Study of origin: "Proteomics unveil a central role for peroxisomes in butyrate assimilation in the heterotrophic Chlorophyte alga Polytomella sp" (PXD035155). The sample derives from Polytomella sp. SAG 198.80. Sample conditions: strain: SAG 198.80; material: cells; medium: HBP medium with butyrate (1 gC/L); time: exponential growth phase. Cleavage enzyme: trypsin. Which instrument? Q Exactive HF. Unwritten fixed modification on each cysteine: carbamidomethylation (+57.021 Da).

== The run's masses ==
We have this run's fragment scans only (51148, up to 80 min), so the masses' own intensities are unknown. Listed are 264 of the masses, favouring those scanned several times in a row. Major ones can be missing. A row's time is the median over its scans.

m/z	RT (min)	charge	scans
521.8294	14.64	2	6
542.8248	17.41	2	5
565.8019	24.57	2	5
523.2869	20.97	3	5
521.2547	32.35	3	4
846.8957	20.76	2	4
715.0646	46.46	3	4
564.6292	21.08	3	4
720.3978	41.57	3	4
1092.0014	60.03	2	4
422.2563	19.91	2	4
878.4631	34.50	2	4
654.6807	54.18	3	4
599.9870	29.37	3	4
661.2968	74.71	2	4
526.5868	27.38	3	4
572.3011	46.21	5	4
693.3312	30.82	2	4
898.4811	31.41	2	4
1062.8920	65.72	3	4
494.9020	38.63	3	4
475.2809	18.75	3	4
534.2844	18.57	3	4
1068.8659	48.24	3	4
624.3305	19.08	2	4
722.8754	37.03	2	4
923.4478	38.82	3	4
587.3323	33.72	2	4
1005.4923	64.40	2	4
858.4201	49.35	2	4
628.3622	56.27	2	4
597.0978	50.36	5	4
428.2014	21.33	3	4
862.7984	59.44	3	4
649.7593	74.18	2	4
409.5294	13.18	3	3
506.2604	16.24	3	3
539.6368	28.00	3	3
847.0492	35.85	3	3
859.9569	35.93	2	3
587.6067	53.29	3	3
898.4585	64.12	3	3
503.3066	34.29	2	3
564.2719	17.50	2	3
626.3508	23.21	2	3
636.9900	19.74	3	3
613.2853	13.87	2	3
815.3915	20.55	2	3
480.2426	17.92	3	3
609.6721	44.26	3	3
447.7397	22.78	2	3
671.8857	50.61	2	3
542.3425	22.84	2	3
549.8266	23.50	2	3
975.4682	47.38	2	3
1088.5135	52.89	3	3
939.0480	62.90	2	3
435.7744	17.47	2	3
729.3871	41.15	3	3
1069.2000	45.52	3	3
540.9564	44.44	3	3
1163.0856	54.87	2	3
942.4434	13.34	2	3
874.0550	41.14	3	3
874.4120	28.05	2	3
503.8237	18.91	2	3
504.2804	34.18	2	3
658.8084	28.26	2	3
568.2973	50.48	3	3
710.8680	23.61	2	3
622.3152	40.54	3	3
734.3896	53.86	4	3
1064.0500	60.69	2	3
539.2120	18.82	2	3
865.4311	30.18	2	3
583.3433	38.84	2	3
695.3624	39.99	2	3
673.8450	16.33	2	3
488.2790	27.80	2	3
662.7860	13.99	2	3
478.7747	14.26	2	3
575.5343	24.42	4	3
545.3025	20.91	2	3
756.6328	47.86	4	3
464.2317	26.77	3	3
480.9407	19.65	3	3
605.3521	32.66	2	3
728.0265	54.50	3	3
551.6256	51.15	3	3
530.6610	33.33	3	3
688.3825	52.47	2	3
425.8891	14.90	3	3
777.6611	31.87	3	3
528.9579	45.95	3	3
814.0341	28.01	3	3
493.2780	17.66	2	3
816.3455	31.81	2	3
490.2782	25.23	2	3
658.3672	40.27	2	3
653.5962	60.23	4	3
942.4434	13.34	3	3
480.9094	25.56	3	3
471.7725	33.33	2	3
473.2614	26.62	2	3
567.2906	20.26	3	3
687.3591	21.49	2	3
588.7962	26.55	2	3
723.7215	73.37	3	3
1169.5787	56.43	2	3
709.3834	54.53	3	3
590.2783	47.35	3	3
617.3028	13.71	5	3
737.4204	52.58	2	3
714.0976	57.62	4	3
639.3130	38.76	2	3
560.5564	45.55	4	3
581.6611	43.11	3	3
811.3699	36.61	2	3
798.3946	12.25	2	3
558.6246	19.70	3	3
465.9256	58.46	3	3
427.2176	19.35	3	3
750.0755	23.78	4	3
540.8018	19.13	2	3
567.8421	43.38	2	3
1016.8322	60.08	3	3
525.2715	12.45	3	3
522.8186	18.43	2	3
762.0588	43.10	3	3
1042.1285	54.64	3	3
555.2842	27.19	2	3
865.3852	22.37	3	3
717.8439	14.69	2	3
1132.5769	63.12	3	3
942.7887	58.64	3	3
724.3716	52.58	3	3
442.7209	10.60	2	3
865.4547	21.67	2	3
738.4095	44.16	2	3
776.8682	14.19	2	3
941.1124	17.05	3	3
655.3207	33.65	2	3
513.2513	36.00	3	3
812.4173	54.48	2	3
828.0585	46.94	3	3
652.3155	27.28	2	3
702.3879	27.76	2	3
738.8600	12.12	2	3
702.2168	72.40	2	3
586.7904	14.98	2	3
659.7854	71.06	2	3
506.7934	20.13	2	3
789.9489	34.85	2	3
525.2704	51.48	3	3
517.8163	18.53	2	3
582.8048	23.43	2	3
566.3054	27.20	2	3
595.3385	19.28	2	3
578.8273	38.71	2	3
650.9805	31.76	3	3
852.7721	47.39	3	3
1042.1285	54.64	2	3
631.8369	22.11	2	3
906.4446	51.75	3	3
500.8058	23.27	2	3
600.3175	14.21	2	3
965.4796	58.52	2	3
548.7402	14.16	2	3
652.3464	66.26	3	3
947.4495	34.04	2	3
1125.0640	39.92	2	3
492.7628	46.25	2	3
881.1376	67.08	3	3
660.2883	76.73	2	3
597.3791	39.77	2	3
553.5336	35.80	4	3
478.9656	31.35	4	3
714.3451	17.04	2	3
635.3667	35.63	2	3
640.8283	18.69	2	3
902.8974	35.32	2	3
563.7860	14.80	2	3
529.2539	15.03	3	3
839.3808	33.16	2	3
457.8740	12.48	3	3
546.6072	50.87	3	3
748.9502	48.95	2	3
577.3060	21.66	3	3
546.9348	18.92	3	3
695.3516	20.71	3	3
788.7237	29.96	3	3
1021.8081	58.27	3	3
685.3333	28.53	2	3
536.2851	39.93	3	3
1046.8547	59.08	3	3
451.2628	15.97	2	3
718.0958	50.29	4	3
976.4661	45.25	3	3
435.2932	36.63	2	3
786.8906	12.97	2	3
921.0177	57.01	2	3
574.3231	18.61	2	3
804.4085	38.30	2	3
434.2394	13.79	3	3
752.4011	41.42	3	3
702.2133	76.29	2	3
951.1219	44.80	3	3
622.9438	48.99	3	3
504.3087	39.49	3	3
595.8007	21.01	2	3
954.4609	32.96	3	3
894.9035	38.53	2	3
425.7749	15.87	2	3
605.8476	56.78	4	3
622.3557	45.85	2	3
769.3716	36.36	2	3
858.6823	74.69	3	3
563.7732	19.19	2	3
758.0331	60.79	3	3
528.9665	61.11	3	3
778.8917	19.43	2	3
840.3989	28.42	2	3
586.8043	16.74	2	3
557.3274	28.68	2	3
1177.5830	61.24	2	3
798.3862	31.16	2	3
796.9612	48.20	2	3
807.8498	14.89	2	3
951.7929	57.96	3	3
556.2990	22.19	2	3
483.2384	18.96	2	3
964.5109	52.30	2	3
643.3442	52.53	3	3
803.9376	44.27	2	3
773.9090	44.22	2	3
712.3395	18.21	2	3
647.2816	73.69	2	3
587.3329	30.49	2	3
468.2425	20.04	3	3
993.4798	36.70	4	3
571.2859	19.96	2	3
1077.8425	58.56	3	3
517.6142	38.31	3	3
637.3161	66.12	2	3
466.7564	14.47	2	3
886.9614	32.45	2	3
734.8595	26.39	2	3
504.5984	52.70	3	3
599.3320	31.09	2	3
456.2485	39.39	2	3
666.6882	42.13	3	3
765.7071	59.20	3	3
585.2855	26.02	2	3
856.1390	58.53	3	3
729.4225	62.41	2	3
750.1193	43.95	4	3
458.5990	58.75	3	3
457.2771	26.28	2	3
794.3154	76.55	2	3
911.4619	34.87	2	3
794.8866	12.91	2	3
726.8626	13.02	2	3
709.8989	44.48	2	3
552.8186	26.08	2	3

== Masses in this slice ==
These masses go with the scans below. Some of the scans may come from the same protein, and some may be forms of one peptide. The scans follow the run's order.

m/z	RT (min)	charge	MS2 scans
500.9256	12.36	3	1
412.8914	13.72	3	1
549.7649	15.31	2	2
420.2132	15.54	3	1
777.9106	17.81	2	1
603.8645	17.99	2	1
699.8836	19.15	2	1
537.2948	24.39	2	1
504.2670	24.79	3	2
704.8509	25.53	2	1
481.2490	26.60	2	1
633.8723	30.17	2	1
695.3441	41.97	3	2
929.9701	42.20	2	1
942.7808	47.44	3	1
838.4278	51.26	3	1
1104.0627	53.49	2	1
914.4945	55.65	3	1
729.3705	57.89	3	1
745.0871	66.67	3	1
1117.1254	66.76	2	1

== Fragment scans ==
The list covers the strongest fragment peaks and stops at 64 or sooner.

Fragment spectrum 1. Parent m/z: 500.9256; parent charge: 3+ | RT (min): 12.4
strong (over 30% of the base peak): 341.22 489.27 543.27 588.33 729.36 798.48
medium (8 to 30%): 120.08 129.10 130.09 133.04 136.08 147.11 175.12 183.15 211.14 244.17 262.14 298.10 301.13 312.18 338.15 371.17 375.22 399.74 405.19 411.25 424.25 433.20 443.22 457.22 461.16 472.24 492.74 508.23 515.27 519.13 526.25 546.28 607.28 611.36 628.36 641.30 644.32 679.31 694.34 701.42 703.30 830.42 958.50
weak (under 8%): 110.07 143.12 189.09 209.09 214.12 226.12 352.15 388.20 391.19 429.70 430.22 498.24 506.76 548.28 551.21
Ion assignments: 147.11 -> y1 | 262.14 -> y2 | 375.22 -> y3 | 489.27 -> y4 | 588.33 -> y5 | 701.42 -> y6 | 798.48 -> y7 | 399.74 -> y7^2+ | 958.50 -> y8 | 548.28 -> y9^2+ | 543.27 -> b4 | 703.30 -> b5 | 352.15 -> b5^2+ | 457.22 -> b7^2+ | 506.76 -> b8^2+ | 129.10 -> y1-H2O | 130.09 -> y1-NH3 | 472.24 -> y4-NH3 | 226.12 -> b2-NH3 | 388.20 -> b3-H2O | 526.25 -> b4-NH3 | 498.24 -> b8-NH3^2+ | 515.27 -> a4 | 183.15 -> int(PI-CO) | 211.14 -> int(PI) | 214.12 -> int(VN) | 298.10 -> int(HC) | 301.13 -> int(YH) | 371.17 -> int(CPI) | 424.25 -> int(PIVN) | 461.16 -> int(YHC) | 508.23 -> int(HCPI) | 110.07 -> immonium H | 133.04 -> immonium C(cam) | 136.08 -> immonium Y
Call: NKYHCPIVNLDK (0.99)
Source protein: Large ribosomal subunit protein uL15/eL18 domain-containing protein (PPAR00522_LOCUS15664, A0A7S0VG48, Polytomella parva)

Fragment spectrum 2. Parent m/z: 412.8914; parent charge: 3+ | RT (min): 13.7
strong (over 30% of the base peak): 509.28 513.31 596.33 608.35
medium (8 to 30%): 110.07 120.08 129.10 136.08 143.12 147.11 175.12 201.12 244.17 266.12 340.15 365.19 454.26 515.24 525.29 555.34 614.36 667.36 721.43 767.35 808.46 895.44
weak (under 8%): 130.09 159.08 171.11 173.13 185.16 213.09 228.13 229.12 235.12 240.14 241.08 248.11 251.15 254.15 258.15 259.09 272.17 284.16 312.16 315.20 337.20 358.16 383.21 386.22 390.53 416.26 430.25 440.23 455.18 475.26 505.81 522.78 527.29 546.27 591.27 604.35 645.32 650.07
Ion assignments: 147.11 -> y1 | 244.17 -> y2 | 509.28 -> y5 | 608.35 -> y6 | 721.43 -> y7 | 808.46 -> y8 | 259.09 -> b2 | 358.16 -> b3 | 129.10 -> y1-H2O | 130.09 -> y1-NH3 | 241.08 -> b2-H2O | 340.15 -> b3-H2O | 228.13 -> int(VGA) | 240.14 -> int(VAS-H2O) | 258.15 -> int(VAS) | 266.12 -> int(GAH) | 365.19 -> int(VGAH) | 110.07 -> immonium H
Call: EEVASLVGAHPK (0.99)
Source protein: cysteine desulfurase (PPAR00522_LOCUS11277, A0A6U0VN47, Polytomella parva)
Likely co-fragmented peptide: EDLDVAAAAAHR/3 at m/z 413.54, with 175.12 -> y1 | 383.21 -> y3 | 454.26 -> y4 | 525.29 -> y5 | 596.33 -> y6 | 667.36 -> y7

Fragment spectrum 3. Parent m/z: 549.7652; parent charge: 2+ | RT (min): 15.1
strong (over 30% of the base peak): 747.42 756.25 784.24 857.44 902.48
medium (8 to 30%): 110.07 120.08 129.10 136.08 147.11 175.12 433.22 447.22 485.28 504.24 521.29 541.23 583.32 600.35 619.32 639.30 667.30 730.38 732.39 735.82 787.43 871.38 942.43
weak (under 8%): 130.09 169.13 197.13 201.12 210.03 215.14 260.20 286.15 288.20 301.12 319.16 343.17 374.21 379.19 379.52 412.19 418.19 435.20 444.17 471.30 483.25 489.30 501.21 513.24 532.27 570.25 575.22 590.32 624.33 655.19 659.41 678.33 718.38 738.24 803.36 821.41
Ion assignments: 147.11 -> y1 | 319.16 -> y3 | 447.22 -> y4 | 504.24 -> y5 | 667.30 -> y6 | 871.38 -> y8 | 942.43 -> y9 | 130.09 -> y1-NH3 | 129.10 -> a2 | 120.08 -> immonium F | 136.08 -> immonium Y
Call: GVAGFYGQN(+0.98)GK (0.95)
Source protein: cysteine desulfurase (PPAR00522_LOCUS11277, A0A6U0VN47, Polytomella parva)

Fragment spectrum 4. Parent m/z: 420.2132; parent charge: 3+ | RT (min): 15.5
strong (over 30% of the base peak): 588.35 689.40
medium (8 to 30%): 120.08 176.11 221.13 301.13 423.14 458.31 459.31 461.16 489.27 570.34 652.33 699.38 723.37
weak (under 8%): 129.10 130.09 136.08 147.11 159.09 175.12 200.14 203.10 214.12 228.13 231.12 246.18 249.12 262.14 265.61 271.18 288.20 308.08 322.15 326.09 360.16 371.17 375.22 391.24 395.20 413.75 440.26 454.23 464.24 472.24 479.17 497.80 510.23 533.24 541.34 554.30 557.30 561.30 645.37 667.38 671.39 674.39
Compared with scan 1, this peptide measures about 242.14 Da lighter. The peaks in common include that scan's y1, y2, y3 and y4. Shifted by that mass: that scan's b4 to 301.13 (b2 here), b5 to 461.16 (b3 here).
Ion assignments: 147.11 -> y1 | 262.14 -> y2 | 375.22 -> y3 | 489.27 -> y4 | 301.13 -> b2 | 461.16 -> b3 | 129.10 -> y1-H2O | 130.09 -> y1-NH3 | 472.24 -> y4-NH3 | 136.08 -> immonium Y
Call: YHCPIVNLDK (0.90)
Source protein: Large ribosomal subunit protein uL15/eL18 domain-containing protein (PPAR00522_LOCUS15664, A0A7S0VG48, Polytomella parva)

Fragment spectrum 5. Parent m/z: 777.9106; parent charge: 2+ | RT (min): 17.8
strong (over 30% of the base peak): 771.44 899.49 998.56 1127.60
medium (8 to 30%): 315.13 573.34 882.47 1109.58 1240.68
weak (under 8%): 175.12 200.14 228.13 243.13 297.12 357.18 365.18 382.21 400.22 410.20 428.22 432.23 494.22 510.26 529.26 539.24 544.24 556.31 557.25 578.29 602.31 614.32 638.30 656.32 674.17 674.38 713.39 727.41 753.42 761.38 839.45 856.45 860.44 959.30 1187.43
Ion assignments: 175.12 -> y1 | 573.34 -> y5 | 674.38 -> y6 | 771.44 -> y7 | 899.49 -> y8 | 998.56 -> y9 | 1127.60 -> y10 | 1240.68 -> y11 | 713.39 -> y13^2+ | 315.13 -> b3 | 557.25 -> b5 | 656.32 -> b6 | 556.31 -> y5-NH3 | 753.42 -> y7-H2O | 882.47 -> y8-NH3 | 297.12 -> b3-H2O | 410.20 -> b4-H2O | 539.24 -> b5-H2O | 529.26 -> a5 | 200.14 -> int(NI-CO) | 228.13 -> int(NI) | 243.13 -> int(IE) | 357.18 -> int(NIE)
Call: EANIEVQPTPSTIR (0.99)
Source protein: ATP-grasp domain-containing protein (PPAR00522_LOCUS8737, A0A7S0V287, Polytomella parva)

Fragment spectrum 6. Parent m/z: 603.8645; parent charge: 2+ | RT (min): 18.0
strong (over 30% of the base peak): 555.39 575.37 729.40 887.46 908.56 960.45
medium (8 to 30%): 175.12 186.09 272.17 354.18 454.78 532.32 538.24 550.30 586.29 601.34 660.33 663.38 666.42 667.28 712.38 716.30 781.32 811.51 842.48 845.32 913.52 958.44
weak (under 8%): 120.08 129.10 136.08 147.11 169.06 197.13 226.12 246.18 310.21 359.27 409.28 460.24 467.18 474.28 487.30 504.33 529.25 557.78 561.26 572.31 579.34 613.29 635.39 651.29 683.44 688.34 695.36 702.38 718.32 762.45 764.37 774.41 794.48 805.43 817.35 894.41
Ion assignments: 147.11 -> y1 | 246.18 -> y2 | 359.27 -> y3 | 555.39 -> y5 | 683.44 -> y6 | 811.51 -> y7 | 908.56 -> y8 | 454.78 -> y8^2+ | 186.09 -> b2 | 129.10 -> y1-H2O | 666.42 -> y6-NH3 | 794.48 -> y7-NH3 | 169.06 -> b2-NH3 | 310.21 -> int(PVI) | 354.18 -> int(PQQ) | 409.28 -> int(PVIV) | 663.38 -> int(PQQPVI)
Call: GQLPQQPVIVK (0.99)
Source protein: Large ribosomal subunit protein uL15/eL18 domain-containing protein (PPAR00522_LOCUS15664, A0A7S0VG48, Polytomella parva)

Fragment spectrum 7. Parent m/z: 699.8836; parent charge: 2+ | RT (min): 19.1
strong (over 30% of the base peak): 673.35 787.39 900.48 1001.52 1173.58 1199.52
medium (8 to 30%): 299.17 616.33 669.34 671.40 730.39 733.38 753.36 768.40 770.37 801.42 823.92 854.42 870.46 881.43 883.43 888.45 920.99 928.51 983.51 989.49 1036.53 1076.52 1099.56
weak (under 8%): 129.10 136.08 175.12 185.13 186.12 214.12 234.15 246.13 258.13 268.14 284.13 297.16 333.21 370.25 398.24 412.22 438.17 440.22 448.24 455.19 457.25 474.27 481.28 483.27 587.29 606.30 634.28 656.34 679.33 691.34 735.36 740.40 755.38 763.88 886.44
Ion assignments: 234.15 -> y2 | 333.21 -> y3 | 448.24 -> y4 | 616.33 -> y6 | 673.35 -> y7 | 787.39 -> y8 | 900.48 -> y9 | 1001.52 -> y10 | 185.13 -> b2 | 299.17 -> b3 | 398.24 -> b4 | 129.10 -> y1-H2O | 770.37 -> y8-NH3 | 983.51 -> y10-H2O | 481.28 -> b5-H2O | 370.25 -> a4 | 186.12 -> int(NV-CO) | 214.12 -> int(NV) | 284.13 -> int(PAD)
Call: LANVTINGPADVSK (0.99)
Source protein: cysteine desulfurase (PPAR00522_LOCUS11277, A0A6U0VN47, Polytomella parva)

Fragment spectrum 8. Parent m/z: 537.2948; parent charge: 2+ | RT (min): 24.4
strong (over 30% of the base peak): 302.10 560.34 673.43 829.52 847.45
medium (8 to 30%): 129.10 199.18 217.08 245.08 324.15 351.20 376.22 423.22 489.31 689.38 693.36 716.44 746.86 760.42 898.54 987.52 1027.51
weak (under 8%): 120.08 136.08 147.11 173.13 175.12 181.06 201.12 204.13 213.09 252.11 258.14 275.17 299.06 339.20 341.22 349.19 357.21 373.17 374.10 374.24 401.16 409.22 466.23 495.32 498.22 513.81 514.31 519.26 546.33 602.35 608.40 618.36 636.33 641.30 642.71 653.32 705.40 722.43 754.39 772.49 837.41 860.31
Ion assignments: 147.11 -> y1 | 204.13 -> y2 | 275.17 -> y3 | 376.22 -> y4 | 489.31 -> y5 | 560.34 -> y6 | 673.43 -> y7 | 772.49 -> y8 | 829.52 -> y9 | 245.08 -> b2 | 302.10 -> b3 | 401.16 -> b4 | 129.10 -> y1-H2O | 258.14 -> y3-NH3 | 217.08 -> a2 | 373.17 -> a4 | 341.22 -> int(GVLA) | 357.21 -> int(AITA)
Call: DEGVLAITAGK (0.99)
Source protein: Acetylornithine aminotransferase (A6XGV6, Polytomella parva)

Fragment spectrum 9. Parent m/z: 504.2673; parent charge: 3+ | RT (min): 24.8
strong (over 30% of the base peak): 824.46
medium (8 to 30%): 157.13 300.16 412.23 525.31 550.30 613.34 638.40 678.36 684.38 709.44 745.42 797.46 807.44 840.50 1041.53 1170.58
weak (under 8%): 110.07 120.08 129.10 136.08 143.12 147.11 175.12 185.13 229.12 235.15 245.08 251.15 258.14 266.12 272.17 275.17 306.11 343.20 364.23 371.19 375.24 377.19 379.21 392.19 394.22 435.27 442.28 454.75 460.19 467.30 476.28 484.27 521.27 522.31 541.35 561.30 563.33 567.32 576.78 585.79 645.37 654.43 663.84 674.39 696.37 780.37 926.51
Ion assignments: 175.12 -> y1 | 375.24 -> y3 | 476.28 -> y4 | 613.34 -> y5 | 684.38 -> y6 | 797.46 -> y7 | 926.51 -> y8 | 1041.53 -> y9 | 521.27 -> y9^2+ | 1170.58 -> y10 | 585.79 -> y10^2+ | 663.84 -> y12^2+ | 185.13 -> b2 | 454.75 -> y8-H2O^2+ | 576.78 -> y10-H2O^2+ | 157.13 -> a2 | 110.07 -> immonium H
Call: ALGVEDELAHTSIR (0.99)
Source protein: cysteine desulfurase (PPAR00522_LOCUS11277, A0A6U0VN47, Polytomella parva)
Likely co-fragmented peptide: ALADPLPGVR/2 at m/z 504.80, with 371.19 -> b4 | 541.35 -> y5 | 638.40 -> y6 | 824.46 -> y8

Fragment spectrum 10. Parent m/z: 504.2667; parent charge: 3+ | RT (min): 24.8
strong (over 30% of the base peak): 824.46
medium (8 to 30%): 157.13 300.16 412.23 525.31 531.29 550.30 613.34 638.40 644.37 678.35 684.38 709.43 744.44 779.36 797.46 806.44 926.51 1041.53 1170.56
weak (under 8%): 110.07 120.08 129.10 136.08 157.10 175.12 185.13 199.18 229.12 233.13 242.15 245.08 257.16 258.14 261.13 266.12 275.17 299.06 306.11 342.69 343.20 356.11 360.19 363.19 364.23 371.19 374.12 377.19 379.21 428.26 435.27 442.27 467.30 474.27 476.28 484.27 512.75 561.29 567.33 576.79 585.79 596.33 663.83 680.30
Same precursor as scan 9 and at about the same time. Recurring here: that scan's y5, y6, y7, y8, y9, y10, y10^2+ and y12^2+.
Ion assignments: 175.12 -> y1 | 476.28 -> y4 | 613.34 -> y5 | 684.38 -> y6 | 342.69 -> y6^2+ | 797.46 -> y7 | 926.51 -> y8 | 1041.53 -> y9 | 1170.56 -> y10 | 585.79 -> y10^2+ | 663.83 -> y12^2+ | 185.13 -> b2 | 242.15 -> b3 | 512.75 -> y9-NH3^2+ | 576.79 -> y10-H2O^2+ | 157.13 -> a2 | 356.11 -> int(EDE-H2O) | 374.12 -> int(EDE) | 110.07 -> immonium H
Call: ALGVEDELAHTSIR (0.99)
Source protein: cysteine desulfurase (PPAR00522_LOCUS11277, A0A6U0VN47, Polytomella parva)
Likely co-fragmented peptide: ALADPLPGVR/2 at m/z 504.80, with 371.19 -> b4 | 428.26 -> y4 | 638.40 -> y6 | 824.46 -> y8

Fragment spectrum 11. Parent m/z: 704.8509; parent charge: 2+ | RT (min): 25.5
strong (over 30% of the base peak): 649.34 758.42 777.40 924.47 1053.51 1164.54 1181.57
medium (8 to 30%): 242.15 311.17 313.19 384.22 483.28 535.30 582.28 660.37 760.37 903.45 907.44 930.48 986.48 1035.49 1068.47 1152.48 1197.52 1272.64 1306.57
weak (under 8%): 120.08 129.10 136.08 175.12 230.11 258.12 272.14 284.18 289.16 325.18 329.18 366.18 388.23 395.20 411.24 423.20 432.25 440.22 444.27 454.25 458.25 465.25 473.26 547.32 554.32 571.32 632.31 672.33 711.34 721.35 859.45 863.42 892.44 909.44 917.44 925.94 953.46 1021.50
Ion assignments: 175.12 -> y1 | 289.16 -> y2 | 388.23 -> y3 | 535.30 -> y4 | 649.34 -> y5 | 325.18 -> y5^2+ | 777.40 -> y6 | 924.47 -> y7 | 1053.51 -> y8 | 1181.57 -> y9 | 632.31 -> b5 | 760.37 -> b6 | 272.14 -> y2-NH3 | 907.44 -> y7-NH3 | 1035.49 -> y8-H2O | 1164.54 -> y9-NH3 | 582.28 -> y9-H2O^2+ | 120.08 -> immonium F
Call: INQEFQNFVNR (0.99)
Source protein: FACT complex subunit (PPAR00522_LOCUS13230, A0A7S0YM98, Polytomella parva)

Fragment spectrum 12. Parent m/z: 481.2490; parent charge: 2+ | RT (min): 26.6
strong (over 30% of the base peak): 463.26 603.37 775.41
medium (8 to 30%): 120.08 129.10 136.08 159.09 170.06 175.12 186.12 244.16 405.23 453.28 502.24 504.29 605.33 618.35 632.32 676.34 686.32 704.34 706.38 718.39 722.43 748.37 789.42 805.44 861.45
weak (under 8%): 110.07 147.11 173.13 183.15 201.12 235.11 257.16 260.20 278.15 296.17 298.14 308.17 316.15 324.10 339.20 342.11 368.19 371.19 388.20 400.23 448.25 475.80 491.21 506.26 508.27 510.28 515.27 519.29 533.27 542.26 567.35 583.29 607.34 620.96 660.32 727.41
Ion assignments: 175.12 -> y1 | 405.23 -> y3 | 504.29 -> y4 | 603.37 -> y5 | 718.39 -> y6 | 775.41 -> y7 | 257.16 -> y2-NH3 | 388.20 -> y3-NH3 | 371.19 -> int(GDVV) | 159.09 -> immonium W
Call: WGDVVMVR (0.99)
Source protein: Acyl-[acyl-carrier-protein] hydrolase (PPAR00522_LOCUS1074, A0A7S0UJQ0, Polytomella parva)

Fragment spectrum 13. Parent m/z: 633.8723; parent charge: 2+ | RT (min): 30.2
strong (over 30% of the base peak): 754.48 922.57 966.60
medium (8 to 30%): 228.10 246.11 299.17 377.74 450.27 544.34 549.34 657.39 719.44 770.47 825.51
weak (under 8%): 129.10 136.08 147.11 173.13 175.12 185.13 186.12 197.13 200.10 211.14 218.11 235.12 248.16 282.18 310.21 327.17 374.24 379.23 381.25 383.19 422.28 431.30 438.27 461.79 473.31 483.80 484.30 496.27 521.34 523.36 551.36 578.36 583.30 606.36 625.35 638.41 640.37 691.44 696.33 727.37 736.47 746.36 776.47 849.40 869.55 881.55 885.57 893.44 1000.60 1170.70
Ion assignments: 147.11 -> y1 | 374.24 -> y4 | 473.31 -> y5 | 544.34 -> y6 | 754.48 -> y8 | 377.74 -> y8^2+ | 825.51 -> y9 | 922.57 -> y10 | 461.79 -> y10^2+ | 246.11 -> b3 | 129.10 -> y1-H2O | 186.12 -> y2-H2O | 228.10 -> b3-H2O | 327.17 -> b4-H2O | 218.11 -> a3 | 185.13 -> int(LA) | 197.13 -> int(VP) | 211.14 -> int(PL) | 282.18 -> int(APL) | 379.23 -> int(PAPL) | 381.25 -> int(PLAV) | 438.27 -> int(PLAVG) | 450.27 -> int(PAPLA) | 549.34 -> int(PAPLAV) | 551.36 -> int(PLAVGL)
Call: SGTVPAPLAVGLGK (0.99)
Source protein: cysteine desulfurase (PPAR00522_LOCUS11277, A0A6U0VN47, Polytomella parva)

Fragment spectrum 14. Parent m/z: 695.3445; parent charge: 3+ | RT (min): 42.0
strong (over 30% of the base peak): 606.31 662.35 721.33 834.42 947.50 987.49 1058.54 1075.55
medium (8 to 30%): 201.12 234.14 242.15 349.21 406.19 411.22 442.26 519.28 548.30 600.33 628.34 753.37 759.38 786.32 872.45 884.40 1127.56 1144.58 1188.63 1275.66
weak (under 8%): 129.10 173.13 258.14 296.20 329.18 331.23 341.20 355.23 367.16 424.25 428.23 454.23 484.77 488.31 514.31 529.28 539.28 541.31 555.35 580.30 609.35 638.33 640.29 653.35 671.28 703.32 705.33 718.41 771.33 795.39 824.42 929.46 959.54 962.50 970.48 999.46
Ion assignments: 341.20 -> y3 | 428.23 -> y4 | 541.31 -> y5 | 628.34 -> y6 | 759.38 -> y7 | 872.45 -> y8 | 987.49 -> y9 | 753.37 -> b7 | 884.40 -> b8 | 129.10 -> y1-H2O | 970.48 -> y9-NH3
Call: IPVDVNDMNVDLMSISGHK (0.90)
Source protein: cysteine desulfurase (PPAR00522_LOCUS11277, A0A6U0VN47, Polytomella parva)

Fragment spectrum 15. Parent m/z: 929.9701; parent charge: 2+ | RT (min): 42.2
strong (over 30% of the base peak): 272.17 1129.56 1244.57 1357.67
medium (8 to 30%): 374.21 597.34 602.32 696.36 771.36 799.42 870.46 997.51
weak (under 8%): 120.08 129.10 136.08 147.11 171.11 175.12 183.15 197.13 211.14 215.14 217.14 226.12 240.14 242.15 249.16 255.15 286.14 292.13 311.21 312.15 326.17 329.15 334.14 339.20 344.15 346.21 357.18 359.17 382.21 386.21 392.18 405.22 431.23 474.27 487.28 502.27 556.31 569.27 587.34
Ion assignments: 175.12 -> y1 | 272.17 -> y2 | 597.34 -> y5 | 799.42 -> y7 | 870.46 -> y8 | 1129.56 -> y10 | 1244.57 -> y11 | 1357.67 -> y12 | 226.12 -> b3 | 339.20 -> b4 | 502.27 -> b5 | 255.15 -> y2-NH3 | 311.21 -> a4 | 474.27 -> a5 | 183.15 -> int(PL-CO) | 211.14 -> int(PL) | 326.17 -> int(PLD) | 374.21 -> int(PLY) | 392.18 -> int(YLD) | 602.32 -> int(PLYLD) | 136.08 -> immonium Y
Call: GAPLYLDMQATTPLDPR (0.99)
Source protein: cysteine desulfurase (PPAR00522_LOCUS11277, A0A6U0VN47, Polytomella parva)

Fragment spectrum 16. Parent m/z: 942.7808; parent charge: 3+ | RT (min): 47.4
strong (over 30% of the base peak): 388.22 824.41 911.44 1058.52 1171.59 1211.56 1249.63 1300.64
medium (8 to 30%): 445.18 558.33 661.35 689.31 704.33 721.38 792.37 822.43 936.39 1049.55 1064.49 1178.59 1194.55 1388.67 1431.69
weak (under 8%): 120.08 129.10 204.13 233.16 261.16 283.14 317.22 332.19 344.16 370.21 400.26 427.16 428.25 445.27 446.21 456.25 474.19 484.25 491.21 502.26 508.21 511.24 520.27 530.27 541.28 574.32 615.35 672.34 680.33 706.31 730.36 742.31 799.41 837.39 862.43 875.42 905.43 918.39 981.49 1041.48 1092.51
Ion assignments: 204.13 -> y2 | 317.22 -> y3 | 445.27 -> y4 | 574.32 -> y5 | 661.35 -> y6 | 824.41 -> y7 | 911.44 -> y8 | 1058.52 -> y9 | 1171.59 -> y10 | 1300.64 -> y11 | 1431.69 -> y12 | 721.38 -> b6 | 981.49 -> b8 | 1211.56 -> b10 | 129.10 -> y1-H2O | 428.25 -> y4-NH3 | 1041.48 -> y9-NH3 | 704.33 -> b6-NH3 | 1194.55 -> b10-NH3 | 233.16 -> int(IF-CO) | 261.16 -> int(IF) | 491.21 -> int(PYTE) | 508.21 -> int(YSEQ) | 120.08 -> immonium F
Call: FKPAYNPYTEPSMEIFSYSEQLGK (0.99)
Source protein: phenylalanine--tRNA ligase (PPAR00522_LOCUS5821, A0A7S0YCZ8, Polytomella parva)

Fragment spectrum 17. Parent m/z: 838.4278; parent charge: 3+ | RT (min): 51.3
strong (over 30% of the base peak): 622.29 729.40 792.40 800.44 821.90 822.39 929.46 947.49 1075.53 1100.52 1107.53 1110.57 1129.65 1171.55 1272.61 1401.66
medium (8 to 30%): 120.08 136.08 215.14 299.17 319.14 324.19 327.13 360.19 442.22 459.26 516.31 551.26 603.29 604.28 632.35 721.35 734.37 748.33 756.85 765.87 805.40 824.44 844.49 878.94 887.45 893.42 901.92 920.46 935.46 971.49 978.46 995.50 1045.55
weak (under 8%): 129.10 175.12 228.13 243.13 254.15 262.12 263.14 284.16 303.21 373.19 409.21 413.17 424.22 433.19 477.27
Ion assignments: 175.12 -> y1 | 551.26 -> y4 | 622.29 -> y5 | 721.35 -> y6 | 792.40 -> y7 | 929.46 -> y8 | 1100.52 -> y10 | 1171.55 -> y11 | 1272.61 -> y12 | 1401.66 -> y13 | 821.90 -> y15^2+ | 935.46 -> y17^2+ | 433.19 -> y3-NH3 | 604.28 -> y5-H2O | 284.16 -> b3-H2O | 442.22 -> b5-H2O | 215.14 -> int(TI) | 228.13 -> int(NL) | 299.17 -> int(IAN)
Call: TSIGTIANLLQETAGNHAVATW(+31.99)GR (0.85)
Source protein: Acyl-[acyl-carrier-protein] hydrolase (PPAR00522_LOCUS1074, A0A7S0UJQ0, Polytomella parva)

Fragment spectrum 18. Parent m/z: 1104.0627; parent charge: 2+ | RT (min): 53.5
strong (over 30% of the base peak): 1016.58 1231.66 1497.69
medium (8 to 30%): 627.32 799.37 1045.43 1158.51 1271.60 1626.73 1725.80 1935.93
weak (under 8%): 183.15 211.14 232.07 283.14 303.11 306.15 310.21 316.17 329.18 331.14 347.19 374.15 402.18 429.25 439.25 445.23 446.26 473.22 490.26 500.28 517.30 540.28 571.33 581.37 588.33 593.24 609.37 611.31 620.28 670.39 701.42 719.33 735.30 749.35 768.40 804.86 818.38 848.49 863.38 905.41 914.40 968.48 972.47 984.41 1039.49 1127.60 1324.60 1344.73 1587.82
Ion assignments: 347.19 -> y3 | 446.26 -> y4 | 517.30 -> y5 | 588.33 -> y6 | 701.42 -> y7 | 848.49 -> y8 | 1016.58 -> y10 | 1231.66 -> y12 | 1344.73 -> y13 | 1587.82 -> y15 | 303.11 -> b3 | 374.15 -> b4 | 473.22 -> b5 | 620.28 -> b6 | 735.30 -> b7 | 863.38 -> b8 | 329.18 -> y3-H2O | 500.28 -> y10-NH3^2+ | 1127.60 -> y11-NH3 | 316.17 -> int(PAF) | 331.14 -> int(CAV) | 402.18 -> int(ACAV) | 429.25 -> int(PAFL) | 571.33 -> int(PAFLAA)
Call: AACAVFDQISQPAFLAAVEAK (0.99)
Source protein: Acetylornithine aminotransferase (A6XGV6, Polytomella parva)

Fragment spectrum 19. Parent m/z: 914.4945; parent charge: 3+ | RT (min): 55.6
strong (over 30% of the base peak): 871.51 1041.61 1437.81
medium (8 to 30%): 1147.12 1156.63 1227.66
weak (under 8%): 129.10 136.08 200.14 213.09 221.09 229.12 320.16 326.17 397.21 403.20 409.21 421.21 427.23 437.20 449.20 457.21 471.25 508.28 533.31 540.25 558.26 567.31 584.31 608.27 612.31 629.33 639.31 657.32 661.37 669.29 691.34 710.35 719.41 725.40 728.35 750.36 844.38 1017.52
Ion assignments: 533.31 -> y4 | 661.37 -> y6 | 871.51 -> y8 | 1041.61 -> y10 | 1156.63 -> y11 | 1227.66 -> y12 | 1437.81 -> y14 | 719.41 -> y14^2+ | 1147.12 -> y22^2+ | 221.09 -> b2 | 320.16 -> b3 | 449.20 -> b4 | 129.10 -> y1-H2O | 421.21 -> a4 | 200.14 -> int(AK) | 213.09 -> int(PD) | 229.12 -> int(VE) | 326.17 -> int(VEP) | 397.21 -> int(PLAN(+0.98)) | 403.20 -> int(MTVA) | 457.21 -> int(PDIM) | 558.26 -> int(PDIMT) | 567.31 -> int(PLAN(+0.98)GL) | 612.31 -> int(PIGACL) | 136.08 -> immonium Y
Call: YGVEPDIMTVAKPLAN(+0.98)GLPIGACLLK (0.90)
Source protein: Acetylornithine aminotransferase (A6XGV6, Polytomella parva)

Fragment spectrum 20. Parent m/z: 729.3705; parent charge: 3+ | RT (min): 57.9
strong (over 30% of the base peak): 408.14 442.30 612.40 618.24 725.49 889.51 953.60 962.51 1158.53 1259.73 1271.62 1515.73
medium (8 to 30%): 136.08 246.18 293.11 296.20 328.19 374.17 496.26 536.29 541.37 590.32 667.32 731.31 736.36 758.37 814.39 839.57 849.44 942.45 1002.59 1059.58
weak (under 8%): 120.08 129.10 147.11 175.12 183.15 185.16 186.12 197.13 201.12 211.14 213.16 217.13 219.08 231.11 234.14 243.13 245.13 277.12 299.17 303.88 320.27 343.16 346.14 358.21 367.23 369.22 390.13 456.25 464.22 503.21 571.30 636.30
Ion assignments: 175.12 -> y1 | 496.26 -> y4 | 667.32 -> y6 | 814.39 -> y7 | 942.45 -> y8 | 1158.53 -> y10 | 1271.62 -> y11 | 636.30 -> y11^2+ | 1515.73 -> y13 | 758.37 -> y13^2+ | 213.16 -> b2 | 328.19 -> b3 | 245.13 -> y2-NH3 | 185.16 -> a2 | 358.21 -> int(LPF) | 120.08 -> immonium F
Call: VLDVMLPFLTDQFGNPHSR (0.99)
Source protein: cysteine desulfurase (PPAR00522_LOCUS11277, A0A6U0VN47, Polytomella parva)

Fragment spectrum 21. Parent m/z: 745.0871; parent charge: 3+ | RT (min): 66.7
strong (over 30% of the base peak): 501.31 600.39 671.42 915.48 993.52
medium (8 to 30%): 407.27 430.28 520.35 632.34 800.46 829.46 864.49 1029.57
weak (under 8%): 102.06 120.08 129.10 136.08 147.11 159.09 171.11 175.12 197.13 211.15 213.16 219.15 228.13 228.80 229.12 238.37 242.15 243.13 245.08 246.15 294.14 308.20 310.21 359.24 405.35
Ion assignments: 175.12 -> y1 | 246.15 -> y2 | 359.24 -> y3 | 430.28 -> y4 | 501.31 -> y5 | 600.39 -> y6 | 671.42 -> y7 | 800.46 -> y8 | 915.48 -> y9 | 213.16 -> b2 | 310.21 -> b3 | 407.27 -> b4 | 520.35 -> b5 | 171.11 -> int(AV) | 211.15 -> int(PL) | 229.12 -> int(ID) | 242.15 -> int(AVA) | 243.13 -> int(EI) | 245.08 -> int(DE) | 308.20 -> int(PPL) | 102.06 -> immonium E
Call: LVPPLVITNEEIDEAVAAIAR (0.99)
Source protein: Acetylornithine aminotransferase (A6XGV6, Polytomella parva)

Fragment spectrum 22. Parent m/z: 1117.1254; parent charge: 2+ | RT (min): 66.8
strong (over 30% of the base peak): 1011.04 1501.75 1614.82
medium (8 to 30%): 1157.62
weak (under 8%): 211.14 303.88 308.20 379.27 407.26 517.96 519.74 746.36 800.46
Ion assignments: 800.46 -> y8 | 1157.62 -> y11 | 1501.75 -> y14 | 1614.82 -> y15 | 1011.04 -> y19^2+ | 407.26 -> b4 | 379.27 -> a4 | 211.14 -> int(PL) | 308.20 -> int(PPL)
Call: LVPPLVITNEEIDEAVAAIAR (0.90)
Source protein: Acetylornithine aminotransferase (A6XGV6, Polytomella parva)

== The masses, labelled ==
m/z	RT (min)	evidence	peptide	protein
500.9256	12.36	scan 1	NKYHCPIVNLDK	Large ribosomal subunit protein uL15/eL18 domain-containing protein (A0A7S0VG48)
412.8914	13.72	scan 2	EEVASLVGAHPK	cysteine desulfurase (A0A6U0VN47)
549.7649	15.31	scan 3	GVAGFYGQN(+0.98)GK	cysteine desulfurase (A0A6U0VN47)
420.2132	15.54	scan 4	YHCPIVNLDK	Large ribosomal subunit protein uL15/eL18 domain-containing protein (A0A7S0VG48)
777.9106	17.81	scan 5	EANIEVQPTPSTIR	ATP-grasp domain-containing protein (A0A7S0V287)
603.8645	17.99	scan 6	GQLPQQPVIVK	Large ribosomal subunit protein uL15/eL18 domain-containing protein (A0A7S0VG48)
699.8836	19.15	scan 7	LANVTINGPADVSK	cysteine desulfurase (A0A6U0VN47)
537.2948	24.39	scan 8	DEGVLAITAGK	Acetylornithine aminotransferase (A6XGV6)
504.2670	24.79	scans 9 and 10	ALGVEDELAHTSIR	cysteine desulfurase (A0A6U0VN47)
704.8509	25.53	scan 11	INQEFQNFVNR	FACT complex subunit (A0A7S0YM98)
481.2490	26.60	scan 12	WGDVVMVR	Acyl-[acyl-carrier-protein] hydrolase (A0A7S0UJQ0)
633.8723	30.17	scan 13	SGTVPAPLAVGLGK	cysteine desulfurase (A0A6U0VN47)
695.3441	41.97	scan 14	IPVDVNDMNVDLMSISGHK	cysteine desulfurase (A0A6U0VN47)
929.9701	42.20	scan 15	GAPLYLDMQATTPLDPR	cysteine desulfurase (A0A6U0VN47)
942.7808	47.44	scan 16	FKPAYNPYTEPSMEIFSYSEQLGK	phenylalanine--tRNA ligase (A0A7S0YCZ8)
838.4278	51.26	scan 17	TSIGTIANLLQETAGNHAVATW(+31.99)GR	Acyl-[acyl-carrier-protein] hydrolase (A0A7S0UJQ0)
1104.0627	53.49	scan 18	AACAVFDQISQPAFLAAVEAK	Acetylornithine aminotransferase (A6XGV6)
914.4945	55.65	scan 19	YGVEPDIMTVAKPLAN(+0.98)GLPIGACLLK	Acetylornithine aminotransferase (A6XGV6)
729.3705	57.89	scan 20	VLDVMLPFLTDQFGNPHSR	cysteine desulfurase (A0A6U0VN47)
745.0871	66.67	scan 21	LVPPLVITNEEIDEAVAAIAR	Acetylornithine aminotransferase (A6XGV6)
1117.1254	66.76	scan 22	LVPPLVITNEEIDEAVAAIAR	Acetylornithine aminotransferase (A6XGV6)

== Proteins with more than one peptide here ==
- Scans 1, 4 and 6: 3 peptides of Large ribosomal subunit protein uL15/eL18 domain-containing protein (PPAR00522_LOCUS15664, A0A7S0VG48, Polytomella parva). These scans cover residues 71-82 and 119-129 of its 152 residues.
- Scans 2, 3, 7, 9, 10, 13, 14, 15 and 20: 8 peptides of cysteine desulfurase (PPAR00522_LOCUS11277, A0A6U0VN47, Polytomella parva). These scans cover residues 55-90, 107-118, 136-146, 241-259, 294-307, 338-351 and 397-410 of its 460 residues.
- Scans 8, 18, 19, 21 and 22: 4 peptides of Acetylornithine aminotransferase (A6XGV6, Polytomella parva). These scans cover residues 29-54, 79-99, 144-154 and 160-180 of its 190 residues.
- Scans 12 and 17: 2 peptides of Acyl-[acyl-carrier-protein] hydrolase (PPAR00522_LOCUS1074, A0A7S0UJQ0, Polytomella parva). These scans cover residues 126-149 and 180-187 of its 429 residues.